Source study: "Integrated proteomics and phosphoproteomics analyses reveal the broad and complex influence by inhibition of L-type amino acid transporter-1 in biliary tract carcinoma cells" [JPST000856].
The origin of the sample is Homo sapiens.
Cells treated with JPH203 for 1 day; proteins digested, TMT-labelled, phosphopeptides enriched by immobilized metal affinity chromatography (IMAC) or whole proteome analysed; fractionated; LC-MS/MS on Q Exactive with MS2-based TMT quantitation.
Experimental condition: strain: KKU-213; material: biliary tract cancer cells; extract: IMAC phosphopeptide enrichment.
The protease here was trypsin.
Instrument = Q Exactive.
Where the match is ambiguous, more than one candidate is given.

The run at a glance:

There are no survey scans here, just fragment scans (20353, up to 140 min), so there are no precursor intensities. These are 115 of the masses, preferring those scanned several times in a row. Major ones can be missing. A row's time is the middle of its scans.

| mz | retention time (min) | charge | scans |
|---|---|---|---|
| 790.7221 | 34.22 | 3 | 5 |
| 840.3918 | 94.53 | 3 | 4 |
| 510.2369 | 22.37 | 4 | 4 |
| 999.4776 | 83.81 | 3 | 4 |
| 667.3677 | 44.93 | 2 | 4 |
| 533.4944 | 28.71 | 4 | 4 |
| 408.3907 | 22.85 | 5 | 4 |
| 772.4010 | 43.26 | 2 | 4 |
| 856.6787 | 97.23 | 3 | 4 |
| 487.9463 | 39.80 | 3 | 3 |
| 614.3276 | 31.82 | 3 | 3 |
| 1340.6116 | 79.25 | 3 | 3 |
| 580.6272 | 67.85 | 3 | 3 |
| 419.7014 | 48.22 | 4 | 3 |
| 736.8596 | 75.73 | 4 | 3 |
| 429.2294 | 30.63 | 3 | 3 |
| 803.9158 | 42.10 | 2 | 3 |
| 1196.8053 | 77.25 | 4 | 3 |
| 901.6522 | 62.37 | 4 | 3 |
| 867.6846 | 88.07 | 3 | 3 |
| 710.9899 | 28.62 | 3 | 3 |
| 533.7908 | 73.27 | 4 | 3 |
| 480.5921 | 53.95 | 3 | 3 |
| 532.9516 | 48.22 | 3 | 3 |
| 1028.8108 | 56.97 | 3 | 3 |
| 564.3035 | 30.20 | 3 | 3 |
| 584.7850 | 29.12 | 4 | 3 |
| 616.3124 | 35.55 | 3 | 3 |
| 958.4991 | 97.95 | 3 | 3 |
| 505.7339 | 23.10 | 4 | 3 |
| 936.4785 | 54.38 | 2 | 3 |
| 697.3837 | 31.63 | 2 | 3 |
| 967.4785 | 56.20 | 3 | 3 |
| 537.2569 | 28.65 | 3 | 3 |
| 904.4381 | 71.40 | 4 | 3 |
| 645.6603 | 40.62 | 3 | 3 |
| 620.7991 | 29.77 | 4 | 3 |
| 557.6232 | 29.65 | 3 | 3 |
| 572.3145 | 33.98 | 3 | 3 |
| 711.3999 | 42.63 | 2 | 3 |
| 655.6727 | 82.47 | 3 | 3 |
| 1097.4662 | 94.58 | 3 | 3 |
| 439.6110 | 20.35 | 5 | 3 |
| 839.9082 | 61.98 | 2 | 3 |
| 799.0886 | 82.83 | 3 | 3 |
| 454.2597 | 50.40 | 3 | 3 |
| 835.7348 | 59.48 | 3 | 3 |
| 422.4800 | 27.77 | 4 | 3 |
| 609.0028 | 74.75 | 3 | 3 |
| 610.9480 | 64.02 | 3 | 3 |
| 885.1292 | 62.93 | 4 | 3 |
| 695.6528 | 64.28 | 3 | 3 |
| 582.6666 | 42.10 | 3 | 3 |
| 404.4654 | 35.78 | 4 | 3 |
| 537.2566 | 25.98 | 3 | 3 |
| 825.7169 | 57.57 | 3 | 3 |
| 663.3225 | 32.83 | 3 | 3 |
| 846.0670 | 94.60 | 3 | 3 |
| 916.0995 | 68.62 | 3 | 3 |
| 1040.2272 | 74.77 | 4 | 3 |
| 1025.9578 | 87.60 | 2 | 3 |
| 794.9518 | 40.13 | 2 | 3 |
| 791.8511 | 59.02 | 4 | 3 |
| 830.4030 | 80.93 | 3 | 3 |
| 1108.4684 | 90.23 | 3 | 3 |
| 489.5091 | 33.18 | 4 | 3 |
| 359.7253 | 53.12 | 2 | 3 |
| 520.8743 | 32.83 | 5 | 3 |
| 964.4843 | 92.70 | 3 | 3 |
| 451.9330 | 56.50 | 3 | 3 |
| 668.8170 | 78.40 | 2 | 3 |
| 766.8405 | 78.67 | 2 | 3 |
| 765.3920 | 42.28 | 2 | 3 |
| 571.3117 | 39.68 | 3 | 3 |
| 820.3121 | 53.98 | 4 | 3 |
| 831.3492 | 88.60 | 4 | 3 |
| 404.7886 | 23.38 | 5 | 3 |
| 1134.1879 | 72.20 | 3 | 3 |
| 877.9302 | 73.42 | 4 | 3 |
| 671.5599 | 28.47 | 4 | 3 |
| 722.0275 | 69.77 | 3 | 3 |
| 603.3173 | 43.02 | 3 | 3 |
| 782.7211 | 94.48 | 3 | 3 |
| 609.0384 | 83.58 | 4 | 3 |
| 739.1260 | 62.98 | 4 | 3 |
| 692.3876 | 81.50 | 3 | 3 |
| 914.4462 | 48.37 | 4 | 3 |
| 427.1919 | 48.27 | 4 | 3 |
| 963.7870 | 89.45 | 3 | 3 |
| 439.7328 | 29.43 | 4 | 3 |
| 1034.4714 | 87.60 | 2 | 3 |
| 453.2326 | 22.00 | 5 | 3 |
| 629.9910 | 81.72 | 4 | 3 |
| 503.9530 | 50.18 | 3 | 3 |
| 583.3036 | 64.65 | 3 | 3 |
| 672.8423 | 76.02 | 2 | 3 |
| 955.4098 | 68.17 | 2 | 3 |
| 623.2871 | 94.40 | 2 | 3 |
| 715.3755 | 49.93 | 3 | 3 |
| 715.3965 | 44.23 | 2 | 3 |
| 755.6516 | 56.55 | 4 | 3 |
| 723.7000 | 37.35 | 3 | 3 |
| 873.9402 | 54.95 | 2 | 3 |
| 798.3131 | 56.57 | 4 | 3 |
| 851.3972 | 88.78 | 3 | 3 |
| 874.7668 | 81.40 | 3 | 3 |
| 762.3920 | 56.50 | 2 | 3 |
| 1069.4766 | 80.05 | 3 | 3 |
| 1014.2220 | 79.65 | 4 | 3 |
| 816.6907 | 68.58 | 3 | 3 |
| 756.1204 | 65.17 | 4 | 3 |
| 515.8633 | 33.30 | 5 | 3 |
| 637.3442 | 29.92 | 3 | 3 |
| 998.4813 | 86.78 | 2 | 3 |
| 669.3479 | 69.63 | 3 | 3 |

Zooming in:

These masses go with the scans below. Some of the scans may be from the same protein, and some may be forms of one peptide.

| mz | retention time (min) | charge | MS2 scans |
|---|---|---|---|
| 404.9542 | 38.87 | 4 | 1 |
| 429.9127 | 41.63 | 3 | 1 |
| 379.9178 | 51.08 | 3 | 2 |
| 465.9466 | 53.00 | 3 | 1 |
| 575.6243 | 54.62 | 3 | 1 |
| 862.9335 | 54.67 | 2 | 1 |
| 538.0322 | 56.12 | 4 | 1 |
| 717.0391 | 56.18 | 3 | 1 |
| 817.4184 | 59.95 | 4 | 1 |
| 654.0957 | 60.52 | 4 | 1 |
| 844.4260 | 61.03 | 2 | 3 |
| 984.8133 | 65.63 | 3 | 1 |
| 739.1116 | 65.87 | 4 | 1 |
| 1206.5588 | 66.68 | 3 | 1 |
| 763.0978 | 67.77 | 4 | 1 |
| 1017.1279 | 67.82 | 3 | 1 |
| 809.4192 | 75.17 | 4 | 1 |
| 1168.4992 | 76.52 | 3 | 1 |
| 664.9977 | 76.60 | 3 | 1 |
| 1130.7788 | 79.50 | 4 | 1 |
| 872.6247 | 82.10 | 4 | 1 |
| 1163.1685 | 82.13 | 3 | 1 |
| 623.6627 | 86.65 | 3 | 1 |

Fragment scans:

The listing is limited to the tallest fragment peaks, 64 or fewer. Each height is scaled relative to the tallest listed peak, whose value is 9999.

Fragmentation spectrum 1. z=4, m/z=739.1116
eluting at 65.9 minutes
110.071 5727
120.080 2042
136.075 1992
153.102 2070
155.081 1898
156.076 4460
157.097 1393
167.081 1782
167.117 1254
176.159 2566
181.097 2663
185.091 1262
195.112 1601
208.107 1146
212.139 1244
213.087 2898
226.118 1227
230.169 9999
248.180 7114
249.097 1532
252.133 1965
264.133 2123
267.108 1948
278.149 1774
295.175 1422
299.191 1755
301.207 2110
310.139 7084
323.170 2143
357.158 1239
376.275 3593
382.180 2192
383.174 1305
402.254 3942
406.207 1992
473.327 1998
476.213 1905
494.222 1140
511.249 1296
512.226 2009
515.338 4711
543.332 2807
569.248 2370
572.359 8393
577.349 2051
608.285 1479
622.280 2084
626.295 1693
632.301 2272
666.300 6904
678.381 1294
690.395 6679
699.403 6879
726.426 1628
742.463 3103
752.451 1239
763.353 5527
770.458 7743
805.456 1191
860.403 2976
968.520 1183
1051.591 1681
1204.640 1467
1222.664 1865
Best candidate: [TMT6plex]-ATLGPTPTT[Phospho]PPQPPDPSQPPPGPMQH via the M+1 peak [55%]; else [TMT6plex]-ATLGPTPT[Phospho]TPPQPPDPSQPPPGPMQH via the M+1 peak [25%]; else [TMT6plex]-ATLGPTPTTPPQPPDPS[Phospho]QPPPGPMQH via the M+1 peak [10%]
Peaks accounted for, taking the likeliest candidate: 110.07 -> H immonium, 156.08 -> y1, 230.17 -> whole tag, 252.13 -> internal PPG, 267.11 -> y2-17, 301.21 -> b1, 310.14 -> internal PPD, 323.17 -> internal PPQ, 357.16 -> internal PMQ, 382.18 -> y7^2, 383.17 -> internal PGPM, 402.25 -> b2, 494.22 -> internal PPDPS, 512.23 -> y4, 515.34 -> b3, 569.25 -> y5, 572.36 -> b4, 608.29 -> internal PPGPMQ, 622.28 -> internal PPDPSQ, 632.30 -> internal PPQPPD, 666.30 -> y6, 742.46 -> a6, 752.45 -> b6-18, 763.35 -> y7, 770.46 -> b6, 860.40 -> y8, 1051.59 -> b9-98

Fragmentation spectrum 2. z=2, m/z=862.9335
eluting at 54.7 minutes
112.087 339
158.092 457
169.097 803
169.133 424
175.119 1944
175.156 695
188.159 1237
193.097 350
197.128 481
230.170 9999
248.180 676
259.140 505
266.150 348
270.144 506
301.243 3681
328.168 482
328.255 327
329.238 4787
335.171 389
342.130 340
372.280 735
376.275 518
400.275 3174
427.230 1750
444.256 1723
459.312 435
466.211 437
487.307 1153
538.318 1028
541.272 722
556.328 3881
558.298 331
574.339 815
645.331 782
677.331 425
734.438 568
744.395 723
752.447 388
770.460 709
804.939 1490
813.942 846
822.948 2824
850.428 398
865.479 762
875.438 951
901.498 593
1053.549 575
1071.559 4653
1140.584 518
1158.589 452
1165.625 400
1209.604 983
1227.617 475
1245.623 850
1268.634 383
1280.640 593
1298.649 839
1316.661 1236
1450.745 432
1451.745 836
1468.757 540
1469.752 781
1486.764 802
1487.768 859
Best candidate: [TMT6plex]-VASS[Phospho]PVMVSNPATR [98%]
Peaks accounted for: 112.09 -> R-17 immonium, 158.09 -> y1-17, 169.10 -> internal PA, 169.13 -> internal PV-28, 175.12 -> y1, 197.13 -> internal PV, 230.17 -> whole tag, 259.14 -> y2-17, 270.14 -> internal PAT, 301.24 -> a1, 328.17 -> internal PVM, 329.24 -> b1, 372.28 -> a2, 400.28 -> b2, 427.23 -> y4-17, 444.26 -> y4, 459.31 -> a3, 487.31 -> b3, 541.27 -> y5-17, 556.33 -> b4-98, 558.30 -> y5, 645.33 -> y6, 744.40 -> y7, 752.45 -> b6-98, 813.94 -> precursor-98^2, 850.43 -> b6, 875.44 -> y8, 1053.55 -> y10-18, 1071.56 -> y10, 1140.58 -> y11-98, 1227.62 -> y12-98, 1298.65 -> y13-98

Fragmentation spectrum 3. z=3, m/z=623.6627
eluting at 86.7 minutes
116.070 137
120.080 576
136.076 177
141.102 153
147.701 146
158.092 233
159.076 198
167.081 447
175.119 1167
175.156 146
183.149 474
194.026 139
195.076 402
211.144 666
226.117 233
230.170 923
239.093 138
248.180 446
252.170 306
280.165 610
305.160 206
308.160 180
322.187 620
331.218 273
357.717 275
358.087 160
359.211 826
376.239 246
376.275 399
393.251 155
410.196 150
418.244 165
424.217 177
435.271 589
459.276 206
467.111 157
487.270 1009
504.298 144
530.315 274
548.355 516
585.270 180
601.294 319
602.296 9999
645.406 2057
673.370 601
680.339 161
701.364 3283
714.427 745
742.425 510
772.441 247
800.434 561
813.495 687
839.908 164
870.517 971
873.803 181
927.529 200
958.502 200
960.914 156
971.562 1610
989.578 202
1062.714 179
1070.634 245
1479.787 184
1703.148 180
Best candidate: [TMT6plex]-EQDVVTGVS[Phospho]PLLFR [99%]
Peaks accounted for: 120.08 -> F immonium, 158.09 -> y1-17, 159.08 -> internal TG, 175.12 -> y1, 183.15 -> internal PL-28, 211.14 -> internal PL, 230.17 -> whole tag, 305.16 -> y2-17, 322.19 -> y2, 331.22 -> a1, 357.72 -> y6-98^2, 359.21 -> b1, 418.24 -> y3-17, 435.27 -> y3, 459.28 -> a2, 487.27 -> b2, 548.36 -> y4, 585.27 -> b3-17, 602.30 -> b3, 645.41 -> y5, 673.37 -> a4, 701.36 -> b4, 714.43 -> y6-98, 772.44 -> a5, 800.43 -> b5, 813.50 -> y7-98, 870.52 -> y8-98, 958.50 -> b7, 971.56 -> y9-98, 1070.63 -> y10-98

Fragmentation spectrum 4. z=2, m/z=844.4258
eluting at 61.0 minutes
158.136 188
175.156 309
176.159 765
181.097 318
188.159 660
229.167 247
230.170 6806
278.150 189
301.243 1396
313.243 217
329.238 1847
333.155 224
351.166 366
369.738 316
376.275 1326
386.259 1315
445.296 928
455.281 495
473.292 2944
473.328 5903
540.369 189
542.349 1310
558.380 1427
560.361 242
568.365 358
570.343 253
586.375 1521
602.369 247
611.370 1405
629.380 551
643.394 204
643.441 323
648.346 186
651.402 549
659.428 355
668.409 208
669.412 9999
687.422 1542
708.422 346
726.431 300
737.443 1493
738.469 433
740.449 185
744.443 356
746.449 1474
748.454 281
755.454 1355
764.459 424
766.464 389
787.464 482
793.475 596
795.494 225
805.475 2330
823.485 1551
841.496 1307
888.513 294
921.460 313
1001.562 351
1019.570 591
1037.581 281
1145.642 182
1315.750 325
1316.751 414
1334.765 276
Best candidate: [TMT6plex]-VGSLT[Phospho]PPSS[Phospho]PK[TMT6plex] [60%]; else [TMT6plex]-VGSLT[Phospho]PPS[Phospho]SPK[TMT6plex] [35%]
Peaks accounted for, taking the likeliest candidate: 230.17 -> whole tag, 301.24 -> a1, 329.24 -> b1, 376.28 -> y1, 386.26 -> b2, 445.30 -> a3, 455.28 -> b3-18, 473.29 -> b3, 473.33 -> y2, 542.35 -> y3-98, 558.38 -> a4, 568.37 -> b4-18, 586.38 -> b4, 629.38 -> y4-98, 669.41 -> b5-98, 726.43 -> y5-98, 766.46 -> b6-98, 823.49 -> y6-98, 921.46 -> y6

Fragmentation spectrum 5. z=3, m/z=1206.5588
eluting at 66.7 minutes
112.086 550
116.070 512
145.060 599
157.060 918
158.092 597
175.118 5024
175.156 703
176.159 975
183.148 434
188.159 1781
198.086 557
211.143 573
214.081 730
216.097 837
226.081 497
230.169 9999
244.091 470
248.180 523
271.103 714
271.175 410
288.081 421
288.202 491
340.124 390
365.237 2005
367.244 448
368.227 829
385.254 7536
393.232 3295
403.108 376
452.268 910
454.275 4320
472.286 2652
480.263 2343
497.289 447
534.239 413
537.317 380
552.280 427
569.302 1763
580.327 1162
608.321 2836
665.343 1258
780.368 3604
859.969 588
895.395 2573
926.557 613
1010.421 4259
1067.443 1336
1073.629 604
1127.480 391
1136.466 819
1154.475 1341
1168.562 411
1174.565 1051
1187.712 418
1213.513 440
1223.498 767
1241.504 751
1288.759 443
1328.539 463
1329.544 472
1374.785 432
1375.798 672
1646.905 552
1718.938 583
Best candidate: [TMT6plex]-YSQGDDDGSSSSGGSSVAGSQSTLFK[TMT6plex]DS[Phospho]PLR [99%]
Peaks accounted for: 112.09 -> R-17 immonium, 145.06 -> internal GS, 158.09 -> y1-17, 175.12 -> y1, 183.15 -> internal PL-28, 198.09 -> internal SQ-18, 211.14 -> internal PL, 216.10 -> internal SQ, 230.17 -> whole tag, 271.18 -> y2-17, 288.08 -> internal GDD, 288.20 -> y2, 365.24 -> a1, 367.24 -> y3-18, 368.23 -> y3-17, 385.25 -> y3, 393.23 -> b1, 403.11 -> internal GDDD, 452.27 -> a2, 454.28 -> y4-98, 480.26 -> b2, 534.24 -> y4-18, 537.32 -> y7-98^2, 569.30 -> y5-98, 580.33 -> a3, 608.32 -> b3, 665.34 -> b4, 780.37 -> b5, 895.40 -> b6, 926.56 -> y6-98, 1010.42 -> b7, 1067.44 -> b8, 1073.63 -> y7-98, 1136.47 -> b9-18, 1154.48 -> b9, 1213.51 -> a10, 1223.50 -> b10-18, 1241.50 -> b10, 1328.54 -> b11, 1329.54 -> b11 M+1, 1374.79 -> y10-98, 1375.80 -> y10-98 M+1, 1646.91 -> y13-98

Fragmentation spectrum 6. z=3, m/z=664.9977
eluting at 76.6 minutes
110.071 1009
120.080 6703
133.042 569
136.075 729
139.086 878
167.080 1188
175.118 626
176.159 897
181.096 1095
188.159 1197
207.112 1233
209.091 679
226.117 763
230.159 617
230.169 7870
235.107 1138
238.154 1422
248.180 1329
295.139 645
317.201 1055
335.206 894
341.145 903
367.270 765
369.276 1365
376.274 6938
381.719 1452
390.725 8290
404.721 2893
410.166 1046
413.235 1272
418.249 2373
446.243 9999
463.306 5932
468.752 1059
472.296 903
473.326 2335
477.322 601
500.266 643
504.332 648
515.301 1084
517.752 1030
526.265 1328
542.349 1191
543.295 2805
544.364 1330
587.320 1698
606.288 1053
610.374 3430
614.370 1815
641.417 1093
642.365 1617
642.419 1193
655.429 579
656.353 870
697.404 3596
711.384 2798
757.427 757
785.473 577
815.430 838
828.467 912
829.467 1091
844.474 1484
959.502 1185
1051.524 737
Best candidate: [TMT6plex]-SEPVS[Phospho]PQDFSFSK[TMT6plex] [99%]
Peaks accounted for: 120.08 -> F immonium, 207.11 -> internal FS-28, 226.12 -> internal PQ, 230.17 -> whole tag, 235.11 -> internal FS, 317.20 -> b1, 341.15 -> internal PQD, 376.27 -> y1, 418.25 -> a2, 446.24 -> b2, 463.31 -> y2, 515.30 -> a3, 543.30 -> b3, 610.37 -> y3, 614.37 -> a4, 642.37 -> b4, 697.40 -> y4, 711.38 -> b5-98, 844.47 -> y5, 959.50 -> y6, 1051.52 -> b8-98

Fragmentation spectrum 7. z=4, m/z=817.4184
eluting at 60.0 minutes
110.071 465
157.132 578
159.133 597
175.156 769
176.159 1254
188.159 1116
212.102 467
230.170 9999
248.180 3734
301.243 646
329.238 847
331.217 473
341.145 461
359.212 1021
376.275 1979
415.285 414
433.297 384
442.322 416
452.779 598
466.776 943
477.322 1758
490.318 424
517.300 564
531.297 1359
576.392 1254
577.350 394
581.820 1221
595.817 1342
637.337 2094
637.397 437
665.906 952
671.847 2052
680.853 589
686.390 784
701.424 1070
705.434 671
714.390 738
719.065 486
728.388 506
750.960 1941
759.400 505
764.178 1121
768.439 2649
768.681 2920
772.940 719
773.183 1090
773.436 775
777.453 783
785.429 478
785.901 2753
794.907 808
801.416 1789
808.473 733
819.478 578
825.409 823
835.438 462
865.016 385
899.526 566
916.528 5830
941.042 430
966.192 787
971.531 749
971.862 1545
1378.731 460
Best candidate: [TMT6plex]-ESK[TMT6plex]EEET[Phospho]S[Phospho]IDVAGK[TMT6plex]PNEVTK[TMT6plex] [99%]
Peaks accounted for: 230.17 -> whole tag, 331.22 -> a1, 341.15 -> internal PNE, 359.21 -> b1, 376.28 -> y1, 466.78 -> b4^2, 477.32 -> y2, 531.30 -> b5^2, 576.39 -> y3, 595.82 -> b6^2, 637.34 -> b7-98^2, 637.40 -> y7^2, 665.91 -> y8^2, 701.42 -> y9^2, 705.43 -> y4, 750.96 -> y10^2, 808.47 -> y11^2, 819.48 -> y5, 865.02 -> y12^2, 899.53 -> y13-98^2, 916.53 -> y6

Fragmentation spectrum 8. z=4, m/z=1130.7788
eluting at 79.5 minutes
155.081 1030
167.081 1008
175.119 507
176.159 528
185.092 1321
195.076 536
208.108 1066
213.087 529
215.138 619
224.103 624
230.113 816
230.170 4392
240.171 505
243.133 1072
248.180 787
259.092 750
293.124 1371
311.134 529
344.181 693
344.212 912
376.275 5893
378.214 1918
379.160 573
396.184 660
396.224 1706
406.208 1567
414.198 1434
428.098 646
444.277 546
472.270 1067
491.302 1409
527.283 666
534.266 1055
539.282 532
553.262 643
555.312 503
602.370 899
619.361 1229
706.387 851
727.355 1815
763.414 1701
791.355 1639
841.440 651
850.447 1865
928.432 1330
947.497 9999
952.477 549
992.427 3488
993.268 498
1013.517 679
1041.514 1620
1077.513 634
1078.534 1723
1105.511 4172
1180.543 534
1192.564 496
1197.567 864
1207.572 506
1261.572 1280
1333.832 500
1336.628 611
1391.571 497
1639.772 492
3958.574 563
Best candidate: [TMT6plex]-NQM[Oxidation]GDSNISS[Phospho]PGLQPSTQLSNLGSTETLEEMPSGSQDK[TMT6plex] via the M+1 peak [45%]; else [TMT6plex]-NQM[Oxidation]GDSNISS[Phospho]PGLQPSTQLSN[Deamidated]LGSTETLEEMPSGSQDK[TMT6plex] [10%]; else [TMT6plex]-NQM[Oxidation]GDSNISSPGLQPS[Phospho]TQLSNLGSTETLEEMPSGSQDK[TMT6plex] via the M+1 peak [5%]; else [TMT6plex]-NQM[Oxidation]GDSNISSPGLQPSTQLS[Phospho]NLGSTETLEEMPSGSQDK[TMT6plex] via the M+1 peak [5%]
Peaks accounted for, taking the likeliest candidate: 155.08 -> internal PG, 167.08 -> internal PS-18, 185.09 -> internal PS, 215.14 -> internal TL, 230.11 -> internal TQ, 230.17 -> whole tag, 243.13 -> internal LE, 259.09 -> internal EE, 344.18 -> internal ETL, 344.21 -> b1, 376.28 -> y1, 396.22 -> internal PGLQ, 414.20 -> internal QPST, 444.28 -> a2, 472.27 -> b2, 491.30 -> y2, 527.28 -> internal PSTQL, 555.31 -> b3-64, 619.36 -> y3, 706.39 -> y4, 727.36 -> b5-64, 763.41 -> y5, 791.36 -> b5, 850.45 -> y6, 928.43 -> b7-64, 947.50 -> y7, 992.43 -> b7, 1041.51 -> b8-64, 1077.51 -> a8, 1078.53 -> y8, 1105.51 -> b8, 1207.57 -> y9, 1261.57 -> b10-98, 1336.63 -> y10

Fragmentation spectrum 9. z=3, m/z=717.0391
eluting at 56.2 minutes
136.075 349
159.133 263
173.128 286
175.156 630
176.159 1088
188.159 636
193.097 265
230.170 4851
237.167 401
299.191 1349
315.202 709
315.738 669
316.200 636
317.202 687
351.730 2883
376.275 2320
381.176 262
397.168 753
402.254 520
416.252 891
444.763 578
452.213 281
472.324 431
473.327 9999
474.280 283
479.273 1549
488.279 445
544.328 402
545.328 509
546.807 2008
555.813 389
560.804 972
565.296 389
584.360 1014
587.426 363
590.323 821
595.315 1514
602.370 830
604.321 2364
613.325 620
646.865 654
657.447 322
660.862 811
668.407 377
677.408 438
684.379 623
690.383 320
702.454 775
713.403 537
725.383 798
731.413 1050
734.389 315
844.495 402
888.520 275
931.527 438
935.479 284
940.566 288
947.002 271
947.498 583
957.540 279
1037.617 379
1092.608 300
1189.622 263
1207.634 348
Best candidate: [TMT6plex]-K[TMT6plex]DEGS[Phospho]YSLEEPK[TMT6plex] [99%]
Peaks accounted for: 136.08 -> Y immonium, 230.17 -> whole tag, 237.17 -> y2^2, 351.73 -> b2^2, 376.28 -> y1, 416.25 -> b3^2, 444.76 -> b4^2, 473.33 -> y2, 479.27 -> b5-98^2, 560.80 -> b6-98^2, 584.36 -> y3-18, 587.43 -> b1, 602.37 -> y3, 604.32 -> b7-98^2, 660.86 -> b8-98^2, 684.38 -> precursor-98^3, 702.45 -> b2, 713.40 -> y4-18, 725.38 -> b9-98^2, 731.41 -> y4, 844.50 -> y5, 888.52 -> b4, 931.53 -> y6, 957.54 -> b5-98, 1207.63 -> b7-98

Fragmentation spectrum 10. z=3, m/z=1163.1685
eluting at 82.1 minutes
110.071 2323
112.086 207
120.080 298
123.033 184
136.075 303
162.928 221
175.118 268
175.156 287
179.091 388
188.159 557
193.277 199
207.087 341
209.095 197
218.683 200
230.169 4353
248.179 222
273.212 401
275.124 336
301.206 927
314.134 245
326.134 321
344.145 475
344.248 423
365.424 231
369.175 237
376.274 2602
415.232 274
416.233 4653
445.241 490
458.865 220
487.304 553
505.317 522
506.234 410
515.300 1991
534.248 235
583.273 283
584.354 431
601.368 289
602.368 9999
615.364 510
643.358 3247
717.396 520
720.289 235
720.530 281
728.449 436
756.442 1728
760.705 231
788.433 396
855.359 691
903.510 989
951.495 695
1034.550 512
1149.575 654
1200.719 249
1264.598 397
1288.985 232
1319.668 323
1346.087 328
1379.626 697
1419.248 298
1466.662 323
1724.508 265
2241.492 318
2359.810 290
Best candidate: [TMT6plex]-ADVQLFMDDDSYS[Phospho]HHS[Phospho]GLEYADPEK[TMT6plex] [45%]; else [TMT6plex]-ADVQLFMDDDSY[Phospho]SHHS[Phospho]GLEYADPEK[TMT6plex] [40%]; else [TMT6plex]-ADVQLFMDDDSY[Phospho]S[Phospho]HHSGLEYADPEK[TMT6plex] [5%]
Peaks accounted for, taking the likeliest candidate: 110.07 -> H immonium, 120.08 -> F immonium, 136.08 -> Y immonium, 230.17 -> whole tag, 273.21 -> a1, 275.12 -> internal HH, 301.21 -> b1, 376.27 -> y1, 416.23 -> b2, 487.30 -> a3, 505.32 -> y2, 515.30 -> b3, 584.35 -> y3-18, 602.37 -> y3, 615.36 -> a4, 643.36 -> b4, 717.40 -> y4, 728.45 -> a5, 756.44 -> b5, 788.43 -> y5, 903.51 -> b6, 951.50 -> y6, 1034.55 -> b7, 1149.58 -> b8, 1264.60 -> b9, 1319.67 -> y10-98, 1379.63 -> b10, 1466.66 -> b11

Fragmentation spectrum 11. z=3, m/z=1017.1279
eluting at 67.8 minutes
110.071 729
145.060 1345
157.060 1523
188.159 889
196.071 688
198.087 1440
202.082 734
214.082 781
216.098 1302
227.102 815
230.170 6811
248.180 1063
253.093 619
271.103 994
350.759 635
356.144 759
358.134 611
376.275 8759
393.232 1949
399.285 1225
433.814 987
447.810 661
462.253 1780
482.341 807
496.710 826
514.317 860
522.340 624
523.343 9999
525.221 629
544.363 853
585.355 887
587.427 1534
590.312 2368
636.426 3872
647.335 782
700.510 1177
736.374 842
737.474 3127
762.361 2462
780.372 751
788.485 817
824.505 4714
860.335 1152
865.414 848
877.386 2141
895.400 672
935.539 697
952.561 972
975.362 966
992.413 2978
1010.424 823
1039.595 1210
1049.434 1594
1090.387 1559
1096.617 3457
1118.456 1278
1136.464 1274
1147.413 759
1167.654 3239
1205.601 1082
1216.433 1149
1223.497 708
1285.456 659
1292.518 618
Best candidate: [TMT6plex]-YS[Phospho]QGDDDGSSSSGGSSVAGSQSTLFK[TMT6plex] [99%]
Peaks accounted for: 145.06 -> internal GS, 198.09 -> internal SQ-18, 202.08 -> internal SGG, 216.10 -> internal SQ, 230.17 -> whole tag, 376.28 -> y1, 393.23 -> b1, 462.25 -> b2-98, 523.34 -> y2, 590.31 -> b3-98, 636.43 -> y3, 647.34 -> b4-98, 737.47 -> y4, 762.36 -> b5-98, 824.51 -> y5, 860.34 -> b5, 877.39 -> b6-98, 935.54 -> y6-17, 952.56 -> y6, 975.36 -> b6, 992.41 -> b7-98, 1039.60 -> y7, 1049.43 -> b8-98, 1090.39 -> b7, 1096.62 -> y8, 1136.46 -> b9-98, 1147.41 -> b8, 1167.65 -> y9, 1216.43 -> b9-18, 1223.50 -> b10-98

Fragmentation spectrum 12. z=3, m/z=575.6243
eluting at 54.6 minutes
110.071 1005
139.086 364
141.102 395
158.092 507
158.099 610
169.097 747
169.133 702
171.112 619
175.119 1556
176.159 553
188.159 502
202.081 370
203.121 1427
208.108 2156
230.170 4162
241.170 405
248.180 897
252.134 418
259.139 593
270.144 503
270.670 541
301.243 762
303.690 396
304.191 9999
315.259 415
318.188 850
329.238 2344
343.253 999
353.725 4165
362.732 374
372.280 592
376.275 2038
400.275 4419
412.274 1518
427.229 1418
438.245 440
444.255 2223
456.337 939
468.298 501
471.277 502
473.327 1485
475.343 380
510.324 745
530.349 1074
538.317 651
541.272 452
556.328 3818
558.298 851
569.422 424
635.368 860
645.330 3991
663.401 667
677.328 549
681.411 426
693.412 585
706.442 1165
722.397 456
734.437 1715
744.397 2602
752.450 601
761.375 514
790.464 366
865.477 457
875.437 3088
Same neutral mass as scan 2, in a different charge state and at about the same time. Shared peaks include scan 2's b1, b2, y1, y4, y5, y6, y7 and y8.
Best candidate: [TMT6plex]-VASS[Phospho]PVMVSNPATR [90%]; else [TMT6plex]-VAS[Phospho]SPVMVSNPATR [10%]
Peaks accounted for, taking the likeliest candidate: 158.09 -> y1-17, 175.12 -> y1, 230.17 -> whole tag, 252.13 -> internal PAT-18, 259.14 -> y2-17, 270.14 -> internal PAT, 301.24 -> a1, 329.24 -> b1, 372.28 -> a2, 400.28 -> b2, 427.23 -> y4-17, 444.26 -> y4, 541.27 -> y5-17, 556.33 -> b4-98, 558.30 -> y5, 645.33 -> y6, 744.40 -> y7, 752.45 -> b6-98, 875.44 -> y8

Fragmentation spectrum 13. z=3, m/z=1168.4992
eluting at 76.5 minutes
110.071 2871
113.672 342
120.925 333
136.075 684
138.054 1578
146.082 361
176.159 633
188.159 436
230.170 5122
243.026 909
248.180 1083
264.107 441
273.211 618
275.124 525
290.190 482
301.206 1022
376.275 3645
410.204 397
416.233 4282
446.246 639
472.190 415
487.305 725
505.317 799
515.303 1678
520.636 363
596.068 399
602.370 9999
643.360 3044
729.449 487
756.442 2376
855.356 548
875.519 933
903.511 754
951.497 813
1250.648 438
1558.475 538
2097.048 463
Best candidate: [TMT6plex]-ADVQLFM[Oxidation]DDDS[Phospho]YSHHS[Phospho]GLEYADPEK[TMT6plex] [25%]; else [TMT6plex]-ADVQLFM[Oxidation]DDDSYS[Phospho]HHS[Phospho]GLEYADPEK[TMT6plex] [20%]; else [TMT6plex]-ADVQLFM[Oxidation]DDDS[Phospho]YS[Phospho]HHSGLEYADPEK[TMT6plex] [15%]; else [TMT6plex]-ADVQLFM[Oxidation]DDDSY[Phospho]SHHS[Phospho]GLEYADPEK[TMT6plex] [10%]
Peaks accounted for, taking the likeliest candidate: 110.07 -> H immonium, 136.08 -> Y immonium, 230.17 -> whole tag, 273.21 -> a1, 275.12 -> internal HH, 301.21 -> b1, 376.28 -> y1, 416.23 -> b2, 487.31 -> a3, 505.32 -> y2, 515.30 -> b3, 602.37 -> y3, 643.36 -> b4, 756.44 -> b5, 875.52 -> a6, 903.51 -> b6, 951.50 -> y6, 1250.65 -> y9

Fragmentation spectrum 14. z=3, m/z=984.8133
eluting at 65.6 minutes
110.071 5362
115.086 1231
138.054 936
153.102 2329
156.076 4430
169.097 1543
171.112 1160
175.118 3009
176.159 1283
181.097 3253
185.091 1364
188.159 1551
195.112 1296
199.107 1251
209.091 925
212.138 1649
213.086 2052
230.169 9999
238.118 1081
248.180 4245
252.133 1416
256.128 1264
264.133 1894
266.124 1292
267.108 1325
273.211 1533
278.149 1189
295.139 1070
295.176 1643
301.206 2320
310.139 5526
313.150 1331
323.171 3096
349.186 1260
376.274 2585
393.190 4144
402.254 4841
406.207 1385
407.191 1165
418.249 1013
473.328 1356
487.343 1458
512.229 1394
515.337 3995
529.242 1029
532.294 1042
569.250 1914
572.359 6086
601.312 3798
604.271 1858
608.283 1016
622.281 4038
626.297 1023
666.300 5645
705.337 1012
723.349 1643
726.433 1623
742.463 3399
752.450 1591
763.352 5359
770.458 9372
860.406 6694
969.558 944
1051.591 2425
Best candidate: [TMT6plex]-ATLGPTPTT[Phospho]PPQPPDPSQPPPGPMQH [55%]; else [TMT6plex]-ATLGPTPT[Phospho]TPPQPPDPSQPPPGPMQH [30%]
Peaks accounted for, taking the likeliest candidate: 110.07 -> H immonium, 156.08 -> y1, 171.11 -> internal LG, 181.10 -> internal PT-18, 185.09 -> internal PS, 195.11 -> internal PP, 199.11 -> internal PT, 213.09 -> internal PD, 230.17 -> whole tag, 238.12 -> internal GPT-18, 252.13 -> internal PPG, 256.13 -> internal GPT, 266.12 -> y2-18, 267.11 -> y2-17, 273.21 -> a1, 295.14 -> internal PSQ-18, 301.21 -> b1, 310.14 -> internal PPD, 313.15 -> internal PSQ, 323.17 -> internal PPQ, 349.19 -> internal PPPG, 402.25 -> b2, 407.19 -> internal PPDP, 487.34 -> a3, 512.23 -> y4, 515.34 -> b3, 529.24 -> y10-18^2, 569.25 -> y5, 572.36 -> b4, 608.28 -> internal PPGPMQ, 622.28 -> internal PPDPSQ, 666.30 -> y6, 742.46 -> a6, 752.45 -> b6-18, 763.35 -> y7, 770.46 -> b6, 860.41 -> y8, 1051.59 -> b9-98

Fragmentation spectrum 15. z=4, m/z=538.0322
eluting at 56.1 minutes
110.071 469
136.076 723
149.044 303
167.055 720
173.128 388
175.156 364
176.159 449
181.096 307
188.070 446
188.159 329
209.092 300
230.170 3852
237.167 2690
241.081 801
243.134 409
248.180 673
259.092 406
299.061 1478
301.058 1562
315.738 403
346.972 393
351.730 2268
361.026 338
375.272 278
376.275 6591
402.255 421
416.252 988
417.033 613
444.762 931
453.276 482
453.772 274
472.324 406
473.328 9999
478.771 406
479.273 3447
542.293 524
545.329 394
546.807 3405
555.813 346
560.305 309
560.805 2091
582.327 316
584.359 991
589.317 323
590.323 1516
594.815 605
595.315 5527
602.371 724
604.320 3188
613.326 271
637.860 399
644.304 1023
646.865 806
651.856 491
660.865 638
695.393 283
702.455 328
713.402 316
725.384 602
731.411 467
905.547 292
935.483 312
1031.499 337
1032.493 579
Same neutral mass as scan 9, in a different charge state and at about the same time. Recurring here: that scan's b2^2, b3^2, b4^2, y1, y2, y2^2, y3 and y4.
Best candidate: [TMT6plex]-K[TMT6plex]DEGS[Phospho]YSLEEPK[TMT6plex] [99%]
Peaks accounted for: 136.08 -> Y immonium, 230.17 -> whole tag, 237.17 -> y2^2, 241.08 -> internal EE-18, 243.13 -> internal LE, 259.09 -> internal EE, 351.73 -> b2^2, 376.28 -> y1, 416.25 -> b3^2, 444.76 -> b4^2, 473.33 -> y2, 479.27 -> b5-98^2, 560.81 -> b6-98^2, 584.36 -> y3-18, 602.37 -> y3, 604.32 -> b7-98^2, 644.30 -> b7-18^2, 660.87 -> b8-98^2, 702.46 -> b2, 713.40 -> y4-18, 725.38 -> b9-98^2, 731.41 -> y4

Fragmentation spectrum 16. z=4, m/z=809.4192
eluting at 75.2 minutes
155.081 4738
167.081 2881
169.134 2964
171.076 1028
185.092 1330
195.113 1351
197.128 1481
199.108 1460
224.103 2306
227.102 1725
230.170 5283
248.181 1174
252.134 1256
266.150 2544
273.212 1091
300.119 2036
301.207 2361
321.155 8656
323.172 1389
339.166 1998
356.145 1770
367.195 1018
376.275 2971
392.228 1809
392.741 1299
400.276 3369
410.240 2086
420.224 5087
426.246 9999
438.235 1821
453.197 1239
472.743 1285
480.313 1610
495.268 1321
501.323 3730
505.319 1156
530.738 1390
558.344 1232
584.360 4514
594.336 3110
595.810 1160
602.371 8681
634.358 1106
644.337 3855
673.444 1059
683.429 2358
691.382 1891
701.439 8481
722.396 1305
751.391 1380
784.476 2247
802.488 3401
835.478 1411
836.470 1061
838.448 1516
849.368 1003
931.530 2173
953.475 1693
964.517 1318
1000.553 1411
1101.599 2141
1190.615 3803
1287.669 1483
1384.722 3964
Best candidate: [TMT6plex]-AVTTVTQSTPVPGPSVPPPEELQVS[Phospho]PGPR via the M+1 peak [99%]
Peaks accounted for: 155.08 -> internal PG, 167.08 -> internal PS-18, 169.13 -> internal PV-28, 185.09 -> internal PS, 195.11 -> internal PP, 197.13 -> internal PV, 199.11 -> internal TP, 227.10 -> internal PE, 230.17 -> whole tag, 252.13 -> internal PGP, 273.21 -> a1, 301.21 -> b1, 339.17 -> internal PGPS, 356.15 -> internal PEE, 400.28 -> b2, 426.25 -> y4, 438.24 -> internal PGPSV, 453.20 -> internal PPEE, 495.27 -> y5-98, 501.32 -> b3, 584.36 -> b4-18, 594.34 -> y6-98, 595.81 -> y11-98^2, 602.37 -> b4, 644.34 -> y12-98^2, 673.44 -> a5, 683.43 -> b5-18, 701.44 -> b5, 722.40 -> y7-98, 784.48 -> b6-18, 802.49 -> b6, 835.48 -> y8-98, 964.52 -> y9-98, 1000.55 -> b8-17, 1101.60 -> b9-17, 1190.62 -> y11-98, 1287.67 -> y12-98, 1384.72 -> y13-98

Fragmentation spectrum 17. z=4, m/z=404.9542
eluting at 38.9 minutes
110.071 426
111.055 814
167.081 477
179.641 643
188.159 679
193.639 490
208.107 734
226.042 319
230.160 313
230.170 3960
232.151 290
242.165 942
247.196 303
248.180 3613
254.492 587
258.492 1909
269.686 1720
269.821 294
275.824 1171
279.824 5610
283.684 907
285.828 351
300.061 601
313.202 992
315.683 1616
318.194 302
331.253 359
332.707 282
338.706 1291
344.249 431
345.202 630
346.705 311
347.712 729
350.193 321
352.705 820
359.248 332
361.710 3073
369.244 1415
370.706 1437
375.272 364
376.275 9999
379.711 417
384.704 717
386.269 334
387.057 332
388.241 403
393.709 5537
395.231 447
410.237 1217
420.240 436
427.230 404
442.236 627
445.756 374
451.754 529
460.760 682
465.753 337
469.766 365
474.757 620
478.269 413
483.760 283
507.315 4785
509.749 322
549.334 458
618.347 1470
Best candidate: [TMT6plex]-RPM[Oxidation]S[Phospho]SPEMK[TMT6plex] [55%]; else [TMT6plex]-RPM[Oxidation]SS[Phospho]PEMK[TMT6plex] [40%]
Peaks accounted for, taking the likeliest candidate: 193.64 -> b1^2, 230.17 -> whole tag, 242.17 -> b2^2, 315.68 -> b3^2, 350.19 -> b4-98^2, 359.25 -> y1-17, 376.28 -> y1, 386.27 -> b1, 393.71 -> b5-98^2, 442.24 -> b6-98^2, 507.32 -> y2, 618.35 -> y3-18

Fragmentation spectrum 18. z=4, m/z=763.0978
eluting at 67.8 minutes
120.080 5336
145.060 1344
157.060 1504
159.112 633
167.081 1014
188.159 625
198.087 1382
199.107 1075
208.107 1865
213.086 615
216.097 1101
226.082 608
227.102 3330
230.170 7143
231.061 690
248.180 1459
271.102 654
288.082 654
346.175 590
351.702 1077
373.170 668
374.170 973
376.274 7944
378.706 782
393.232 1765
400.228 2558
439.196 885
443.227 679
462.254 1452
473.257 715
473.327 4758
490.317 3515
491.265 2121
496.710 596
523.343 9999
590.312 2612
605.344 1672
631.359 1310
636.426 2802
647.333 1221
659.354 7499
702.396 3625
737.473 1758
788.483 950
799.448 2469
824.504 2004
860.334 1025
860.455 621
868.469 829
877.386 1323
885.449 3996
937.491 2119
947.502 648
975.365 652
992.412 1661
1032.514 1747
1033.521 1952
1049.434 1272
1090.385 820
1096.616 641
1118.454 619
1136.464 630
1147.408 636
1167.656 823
The same neutral mass as scan 11, at another charge and at about the same time. The peaks in common include scan 11's b8, y1, y2, y3, y4, y5, y8 and y9.
Best candidate: [TMT6plex]-YS[Phospho]QGDDDGSSSSGGSSVAGSQSTLFK[TMT6plex] [99%]
Peaks accounted for: 120.08 -> F immonium, 198.09 -> internal AGS-18, 216.10 -> internal AGS, 230.17 -> whole tag, 288.08 -> internal GDD, 376.27 -> y1, 393.23 -> b1, 462.25 -> b2-98, 523.34 -> y2, 590.31 -> b3-98, 636.43 -> y3, 647.33 -> b4-98, 737.47 -> y4, 824.50 -> y5, 860.33 -> b5, 877.39 -> b6-98, 975.37 -> b6, 992.41 -> b7-98, 1049.43 -> b8-98, 1090.39 -> b7, 1096.62 -> y8, 1136.46 -> b9-98, 1147.41 -> b8, 1167.66 -> y9

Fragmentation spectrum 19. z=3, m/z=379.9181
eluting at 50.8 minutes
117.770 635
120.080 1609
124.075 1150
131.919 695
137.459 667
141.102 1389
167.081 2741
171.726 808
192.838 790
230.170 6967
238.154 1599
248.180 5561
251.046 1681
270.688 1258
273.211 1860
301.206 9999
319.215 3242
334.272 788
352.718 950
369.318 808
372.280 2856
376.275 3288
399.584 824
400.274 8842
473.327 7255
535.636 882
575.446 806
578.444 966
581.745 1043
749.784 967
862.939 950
Best candidate: [TMT6plex]-APVAPPK[TMT6plex] [85%]
Peaks accounted for: 230.17 -> whole tag, 273.21 -> a1, 301.21 -> b1, 376.28 -> y1, 473.33 -> y2

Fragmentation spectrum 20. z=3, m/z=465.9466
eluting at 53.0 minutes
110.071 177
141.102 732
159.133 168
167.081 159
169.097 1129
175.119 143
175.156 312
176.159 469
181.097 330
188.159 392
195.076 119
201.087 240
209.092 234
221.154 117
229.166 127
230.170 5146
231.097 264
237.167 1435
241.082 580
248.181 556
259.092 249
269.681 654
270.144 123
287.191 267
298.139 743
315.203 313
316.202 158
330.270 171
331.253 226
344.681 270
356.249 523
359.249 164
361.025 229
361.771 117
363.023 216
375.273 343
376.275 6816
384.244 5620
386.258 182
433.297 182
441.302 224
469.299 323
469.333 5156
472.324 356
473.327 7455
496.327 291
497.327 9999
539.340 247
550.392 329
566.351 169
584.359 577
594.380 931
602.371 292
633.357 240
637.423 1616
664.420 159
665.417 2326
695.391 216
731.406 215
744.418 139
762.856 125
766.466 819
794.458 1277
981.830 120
Best candidate: [TMT6plex]-PGLPAEEPK[TMT6plex] [99%]
Peaks accounted for: 141.10 -> internal PA-28, 169.10 -> internal PA, 201.09 -> internal AE, 230.17 -> whole tag, 231.10 -> internal EE-28, 237.17 -> y2^2, 241.08 -> internal EE-18, 259.09 -> internal EE, 298.14 -> internal PAE, 356.25 -> a2, 359.25 -> y1-17, 376.28 -> y1, 384.24 -> b2, 469.33 -> a3, 473.33 -> y2, 497.33 -> b3, 584.36 -> y3-18, 594.38 -> b4, 602.37 -> y3, 637.42 -> a5, 665.42 -> b5, 731.41 -> y4, 766.47 -> a6, 794.46 -> b6

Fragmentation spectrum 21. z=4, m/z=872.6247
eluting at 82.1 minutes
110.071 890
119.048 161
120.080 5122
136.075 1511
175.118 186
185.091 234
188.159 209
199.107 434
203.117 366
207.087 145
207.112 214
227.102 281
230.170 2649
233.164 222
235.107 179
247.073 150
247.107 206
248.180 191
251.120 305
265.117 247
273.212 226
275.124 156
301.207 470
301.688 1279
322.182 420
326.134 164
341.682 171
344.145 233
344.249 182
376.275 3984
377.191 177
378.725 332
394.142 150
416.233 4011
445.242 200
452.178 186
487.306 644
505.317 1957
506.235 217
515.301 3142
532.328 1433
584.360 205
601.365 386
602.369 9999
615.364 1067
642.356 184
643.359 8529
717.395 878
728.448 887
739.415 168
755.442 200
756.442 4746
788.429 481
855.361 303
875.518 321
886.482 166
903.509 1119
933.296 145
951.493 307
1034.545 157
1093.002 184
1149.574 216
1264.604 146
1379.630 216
Best candidate: [TMT6plex]-ADVQLFMDDDS[Phospho]YSHHS[Phospho]GLEYADPEK[TMT6plex] [25%]; else [TMT6plex]-ADVQLFMDDDSYS[Phospho]HHS[Phospho]GLEYADPEK[TMT6plex] [20%]; else [TMT6plex]-ADVQLFMDDDS[Phospho]YS[Phospho]HHSGLEYADPEK[TMT6plex] [15%]; else [TMT6plex]-ADVQLFMDDDSY[Phospho]SHHS[Phospho]GLEYADPEK[TMT6plex] [15%]
Peaks accounted for, taking the likeliest candidate: 110.07 -> H immonium, 120.08 -> F immonium, 136.08 -> Y immonium, 199.11 -> internal PE-28, 207.11 -> internal YA-28, 227.10 -> internal PE, 230.17 -> whole tag, 235.11 -> internal YA, 247.07 -> internal MD, 273.21 -> a1, 275.12 -> internal HH, 301.21 -> b1, 301.69 -> y3^2, 376.28 -> y1, 394.14 -> internal FMD, 416.23 -> b2, 487.31 -> a3, 505.32 -> y2, 515.30 -> b3, 584.36 -> y3-18, 602.37 -> y3, 615.36 -> a4, 643.36 -> b4, 717.40 -> y4, 728.45 -> a5, 739.42 -> b5-17, 756.44 -> b5, 788.43 -> y5, 875.52 -> a6, 886.48 -> b6-17, 903.51 -> b6, 951.49 -> y6, 1034.55 -> b7, 1149.57 -> b8, 1264.60 -> b9, 1379.63 -> b10

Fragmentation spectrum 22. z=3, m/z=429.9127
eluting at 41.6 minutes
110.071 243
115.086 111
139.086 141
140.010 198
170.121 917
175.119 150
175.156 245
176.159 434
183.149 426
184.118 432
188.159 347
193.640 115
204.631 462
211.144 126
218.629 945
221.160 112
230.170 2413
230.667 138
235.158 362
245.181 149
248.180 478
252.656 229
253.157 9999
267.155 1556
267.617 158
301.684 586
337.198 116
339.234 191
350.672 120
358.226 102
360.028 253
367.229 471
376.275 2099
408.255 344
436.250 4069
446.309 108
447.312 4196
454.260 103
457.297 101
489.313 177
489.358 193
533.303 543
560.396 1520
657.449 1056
Best candidate: [TMT6plex]-HS[Phospho]PPLAK[TMT6plex] [99%]
Peaks accounted for: 110.07 -> H immonium, 183.15 -> internal PL-28, 184.12 -> b1^2, 211.14 -> internal PL, 218.63 -> b2-98^2, 230.17 -> whole tag, 267.16 -> b3-98^2, 267.62 -> b2^2, 339.23 -> a1, 367.23 -> b1, 376.28 -> y1, 436.25 -> b2-98, 447.31 -> y2, 533.30 -> b3-98, 560.40 -> y3, 657.45 -> y4

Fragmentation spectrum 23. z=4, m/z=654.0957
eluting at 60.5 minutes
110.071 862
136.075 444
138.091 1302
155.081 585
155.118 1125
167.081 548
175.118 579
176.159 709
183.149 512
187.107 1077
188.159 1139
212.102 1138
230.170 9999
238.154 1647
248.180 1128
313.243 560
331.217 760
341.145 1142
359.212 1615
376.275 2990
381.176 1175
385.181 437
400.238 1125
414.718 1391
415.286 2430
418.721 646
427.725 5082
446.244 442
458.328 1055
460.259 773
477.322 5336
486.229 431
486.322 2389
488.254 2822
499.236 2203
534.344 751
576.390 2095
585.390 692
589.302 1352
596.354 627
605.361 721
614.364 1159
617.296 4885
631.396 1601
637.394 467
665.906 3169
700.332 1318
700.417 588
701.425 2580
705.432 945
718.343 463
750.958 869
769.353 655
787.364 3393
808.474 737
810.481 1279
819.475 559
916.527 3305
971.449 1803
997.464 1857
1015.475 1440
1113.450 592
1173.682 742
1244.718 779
Against scan 7, the neutral mass is about 653.29 Da lighter. The peaks in common include scan 7's y4, y5, y6, y7^2, y8^2, y9^2, y10^2 and y11^2.
Best candidate: [TMT6plex]-EEETS[Phospho]IDVAGK[TMT6plex]PNEVTK[TMT6plex] [95%]
Peaks accounted for: 212.10 -> internal PN, 230.17 -> whole tag, 331.22 -> a1, 341.15 -> internal PNE, 359.21 -> b1, 376.28 -> y1, 415.29 -> internal GK[TMT6plex], 460.26 -> a2, 477.32 -> y2, 486.32 -> internal AGK[TMT6plex], 488.25 -> b2, 576.39 -> y3, 585.39 -> internal VAGK[TMT6plex], 589.30 -> a3, 617.30 -> b3, 637.39 -> y7^2, 665.91 -> y8^2, 700.33 -> b4-18, 701.43 -> y9^2, 705.43 -> y4, 718.34 -> b4, 750.96 -> y10^2, 787.36 -> b5-98, 808.47 -> y11^2, 819.48 -> y5, 916.53 -> y6, 1015.48 -> b7-98, 1113.45 -> b7

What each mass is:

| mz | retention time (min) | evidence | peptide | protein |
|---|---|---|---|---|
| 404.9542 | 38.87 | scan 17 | [TMT6plex]-RPM[Oxidation]S[Phospho]SPEMK[TMT6plex] (site uncertain) | HCFC1 |
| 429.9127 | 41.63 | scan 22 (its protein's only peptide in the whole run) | [TMT6plex]-HS[Phospho]PPLAK[TMT6plex] | TNS4 (rests on one peptide) |
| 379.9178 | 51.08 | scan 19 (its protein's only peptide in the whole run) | [TMT6plex]-APVAPPK[TMT6plex] | TTN (rests on one peptide) |
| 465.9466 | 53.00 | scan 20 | [TMT6plex]-PGLPAEEPK[TMT6plex] | CAD |
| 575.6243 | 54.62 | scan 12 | [TMT6plex]-VASS[Phospho]PVMVSNPATR (site uncertain) | HCFC1 |
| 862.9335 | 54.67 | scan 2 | [TMT6plex]-VASS[Phospho]PVMVSNPATR | HCFC1 |
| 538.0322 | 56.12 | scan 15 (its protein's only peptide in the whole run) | [TMT6plex]-K[TMT6plex]DEGS[Phospho]YSLEEPK[TMT6plex] | SDC1 (rests on one peptide) |
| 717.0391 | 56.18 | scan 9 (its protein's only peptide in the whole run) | [TMT6plex]-K[TMT6plex]DEGS[Phospho]YSLEEPK[TMT6plex] | SDC1 (rests on one peptide) |
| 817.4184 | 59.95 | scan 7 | [TMT6plex]-ESK[TMT6plex]EEET[Phospho]S[Phospho]IDVAGK[TMT6plex]PNEVTK[TMT6plex] | SLC16A1 |
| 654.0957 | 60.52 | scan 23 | [TMT6plex]-EEETS[Phospho]IDVAGK[TMT6plex]PNEVTK[TMT6plex] | SLC16A1 |
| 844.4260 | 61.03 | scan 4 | [TMT6plex]-VGSLT[Phospho]PPSS[Phospho]PK[TMT6plex] (site uncertain) | AAK1 |
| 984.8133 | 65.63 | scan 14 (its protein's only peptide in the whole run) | [TMT6plex]-ATLGPTPTT[Phospho]PPQPPDPSQPPPGPMQH (site uncertain) | PPP1R11 (rests on one peptide) |
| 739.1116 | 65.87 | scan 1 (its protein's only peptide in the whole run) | [TMT6plex]-ATLGPTPTT[Phospho]PPQPPDPSQPPPGPMQH via the M+1 peak (site uncertain) | PPP1R11 (rests on one peptide) |
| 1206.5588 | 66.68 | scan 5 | [TMT6plex]-YSQGDDDGSSSSGGSSVAGSQSTLFK[TMT6plex]DS[Phospho]PLR | SUN2 |
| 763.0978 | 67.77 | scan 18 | [TMT6plex]-YS[Phospho]QGDDDGSSSSGGSSVAGSQSTLFK[TMT6plex] | SUN2 |
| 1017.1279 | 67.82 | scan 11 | [TMT6plex]-YS[Phospho]QGDDDGSSSSGGSSVAGSQSTLFK[TMT6plex] | SUN2 |
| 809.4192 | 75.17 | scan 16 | [TMT6plex]-AVTTVTQSTPVPGPSVPPPEELQVS[Phospho]PGPR via the M+1 peak | HCFC1 |
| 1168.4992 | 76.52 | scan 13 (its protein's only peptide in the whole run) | [TMT6plex]-ADVQLFM[Oxidation]DDDS[Phospho]YSHHS[Phospho]GLEYADPEK[TMT6plex] (only a guess) | CAV2, if the peptide is right (rests on one peptide) |
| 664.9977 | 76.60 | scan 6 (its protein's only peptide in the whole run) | [TMT6plex]-SEPVS[Phospho]PQDFSFSK[TMT6plex] | NRIP1 (rests on one peptide) |
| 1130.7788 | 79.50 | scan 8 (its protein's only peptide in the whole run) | [TMT6plex]-NQM[Oxidation]GDSNISS[Phospho]PGLQPSTQLSNLGSTETLEEMPSGSQDK[TMT6plex] via the M+1 peak (only a guess) | DCP1A, if the peptide is right (rests on one peptide) |
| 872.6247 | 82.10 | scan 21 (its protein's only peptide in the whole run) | [TMT6plex]-ADVQLFMDDDS[Phospho]YSHHS[Phospho]GLEYADPEK[TMT6plex] (only a guess) | CAV2, if the peptide is right (rests on one peptide) |
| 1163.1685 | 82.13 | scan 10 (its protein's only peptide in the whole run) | [TMT6plex]-ADVQLFMDDDSYS[Phospho]HHS[Phospho]GLEYADPEK[TMT6plex] (site uncertain) | CAV2 (rests on one peptide) |
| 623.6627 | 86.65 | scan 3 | [TMT6plex]-EQDVVTGVS[Phospho]PLLFR | MAST2 |

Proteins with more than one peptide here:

- Scans 2, 12, 16 and 17: 3 peptides of Host cell factor 1 (HCFC1, P51610). These scans cover residues 595-608, 1483-1511 and 2016-2024 of its 2035 residues.
- Scans 5, 11 and 18: 2 peptides of SUN domain-containing protein 2 (SUN2, Q9UH99). These scans cover residues 11-41 of its 717 residues.
- Scans 7 and 23: 2 peptides of Monocarboxylate transporter 1 (SLC16A1, P53985). These scans cover residues 460-479 of its 500 residues.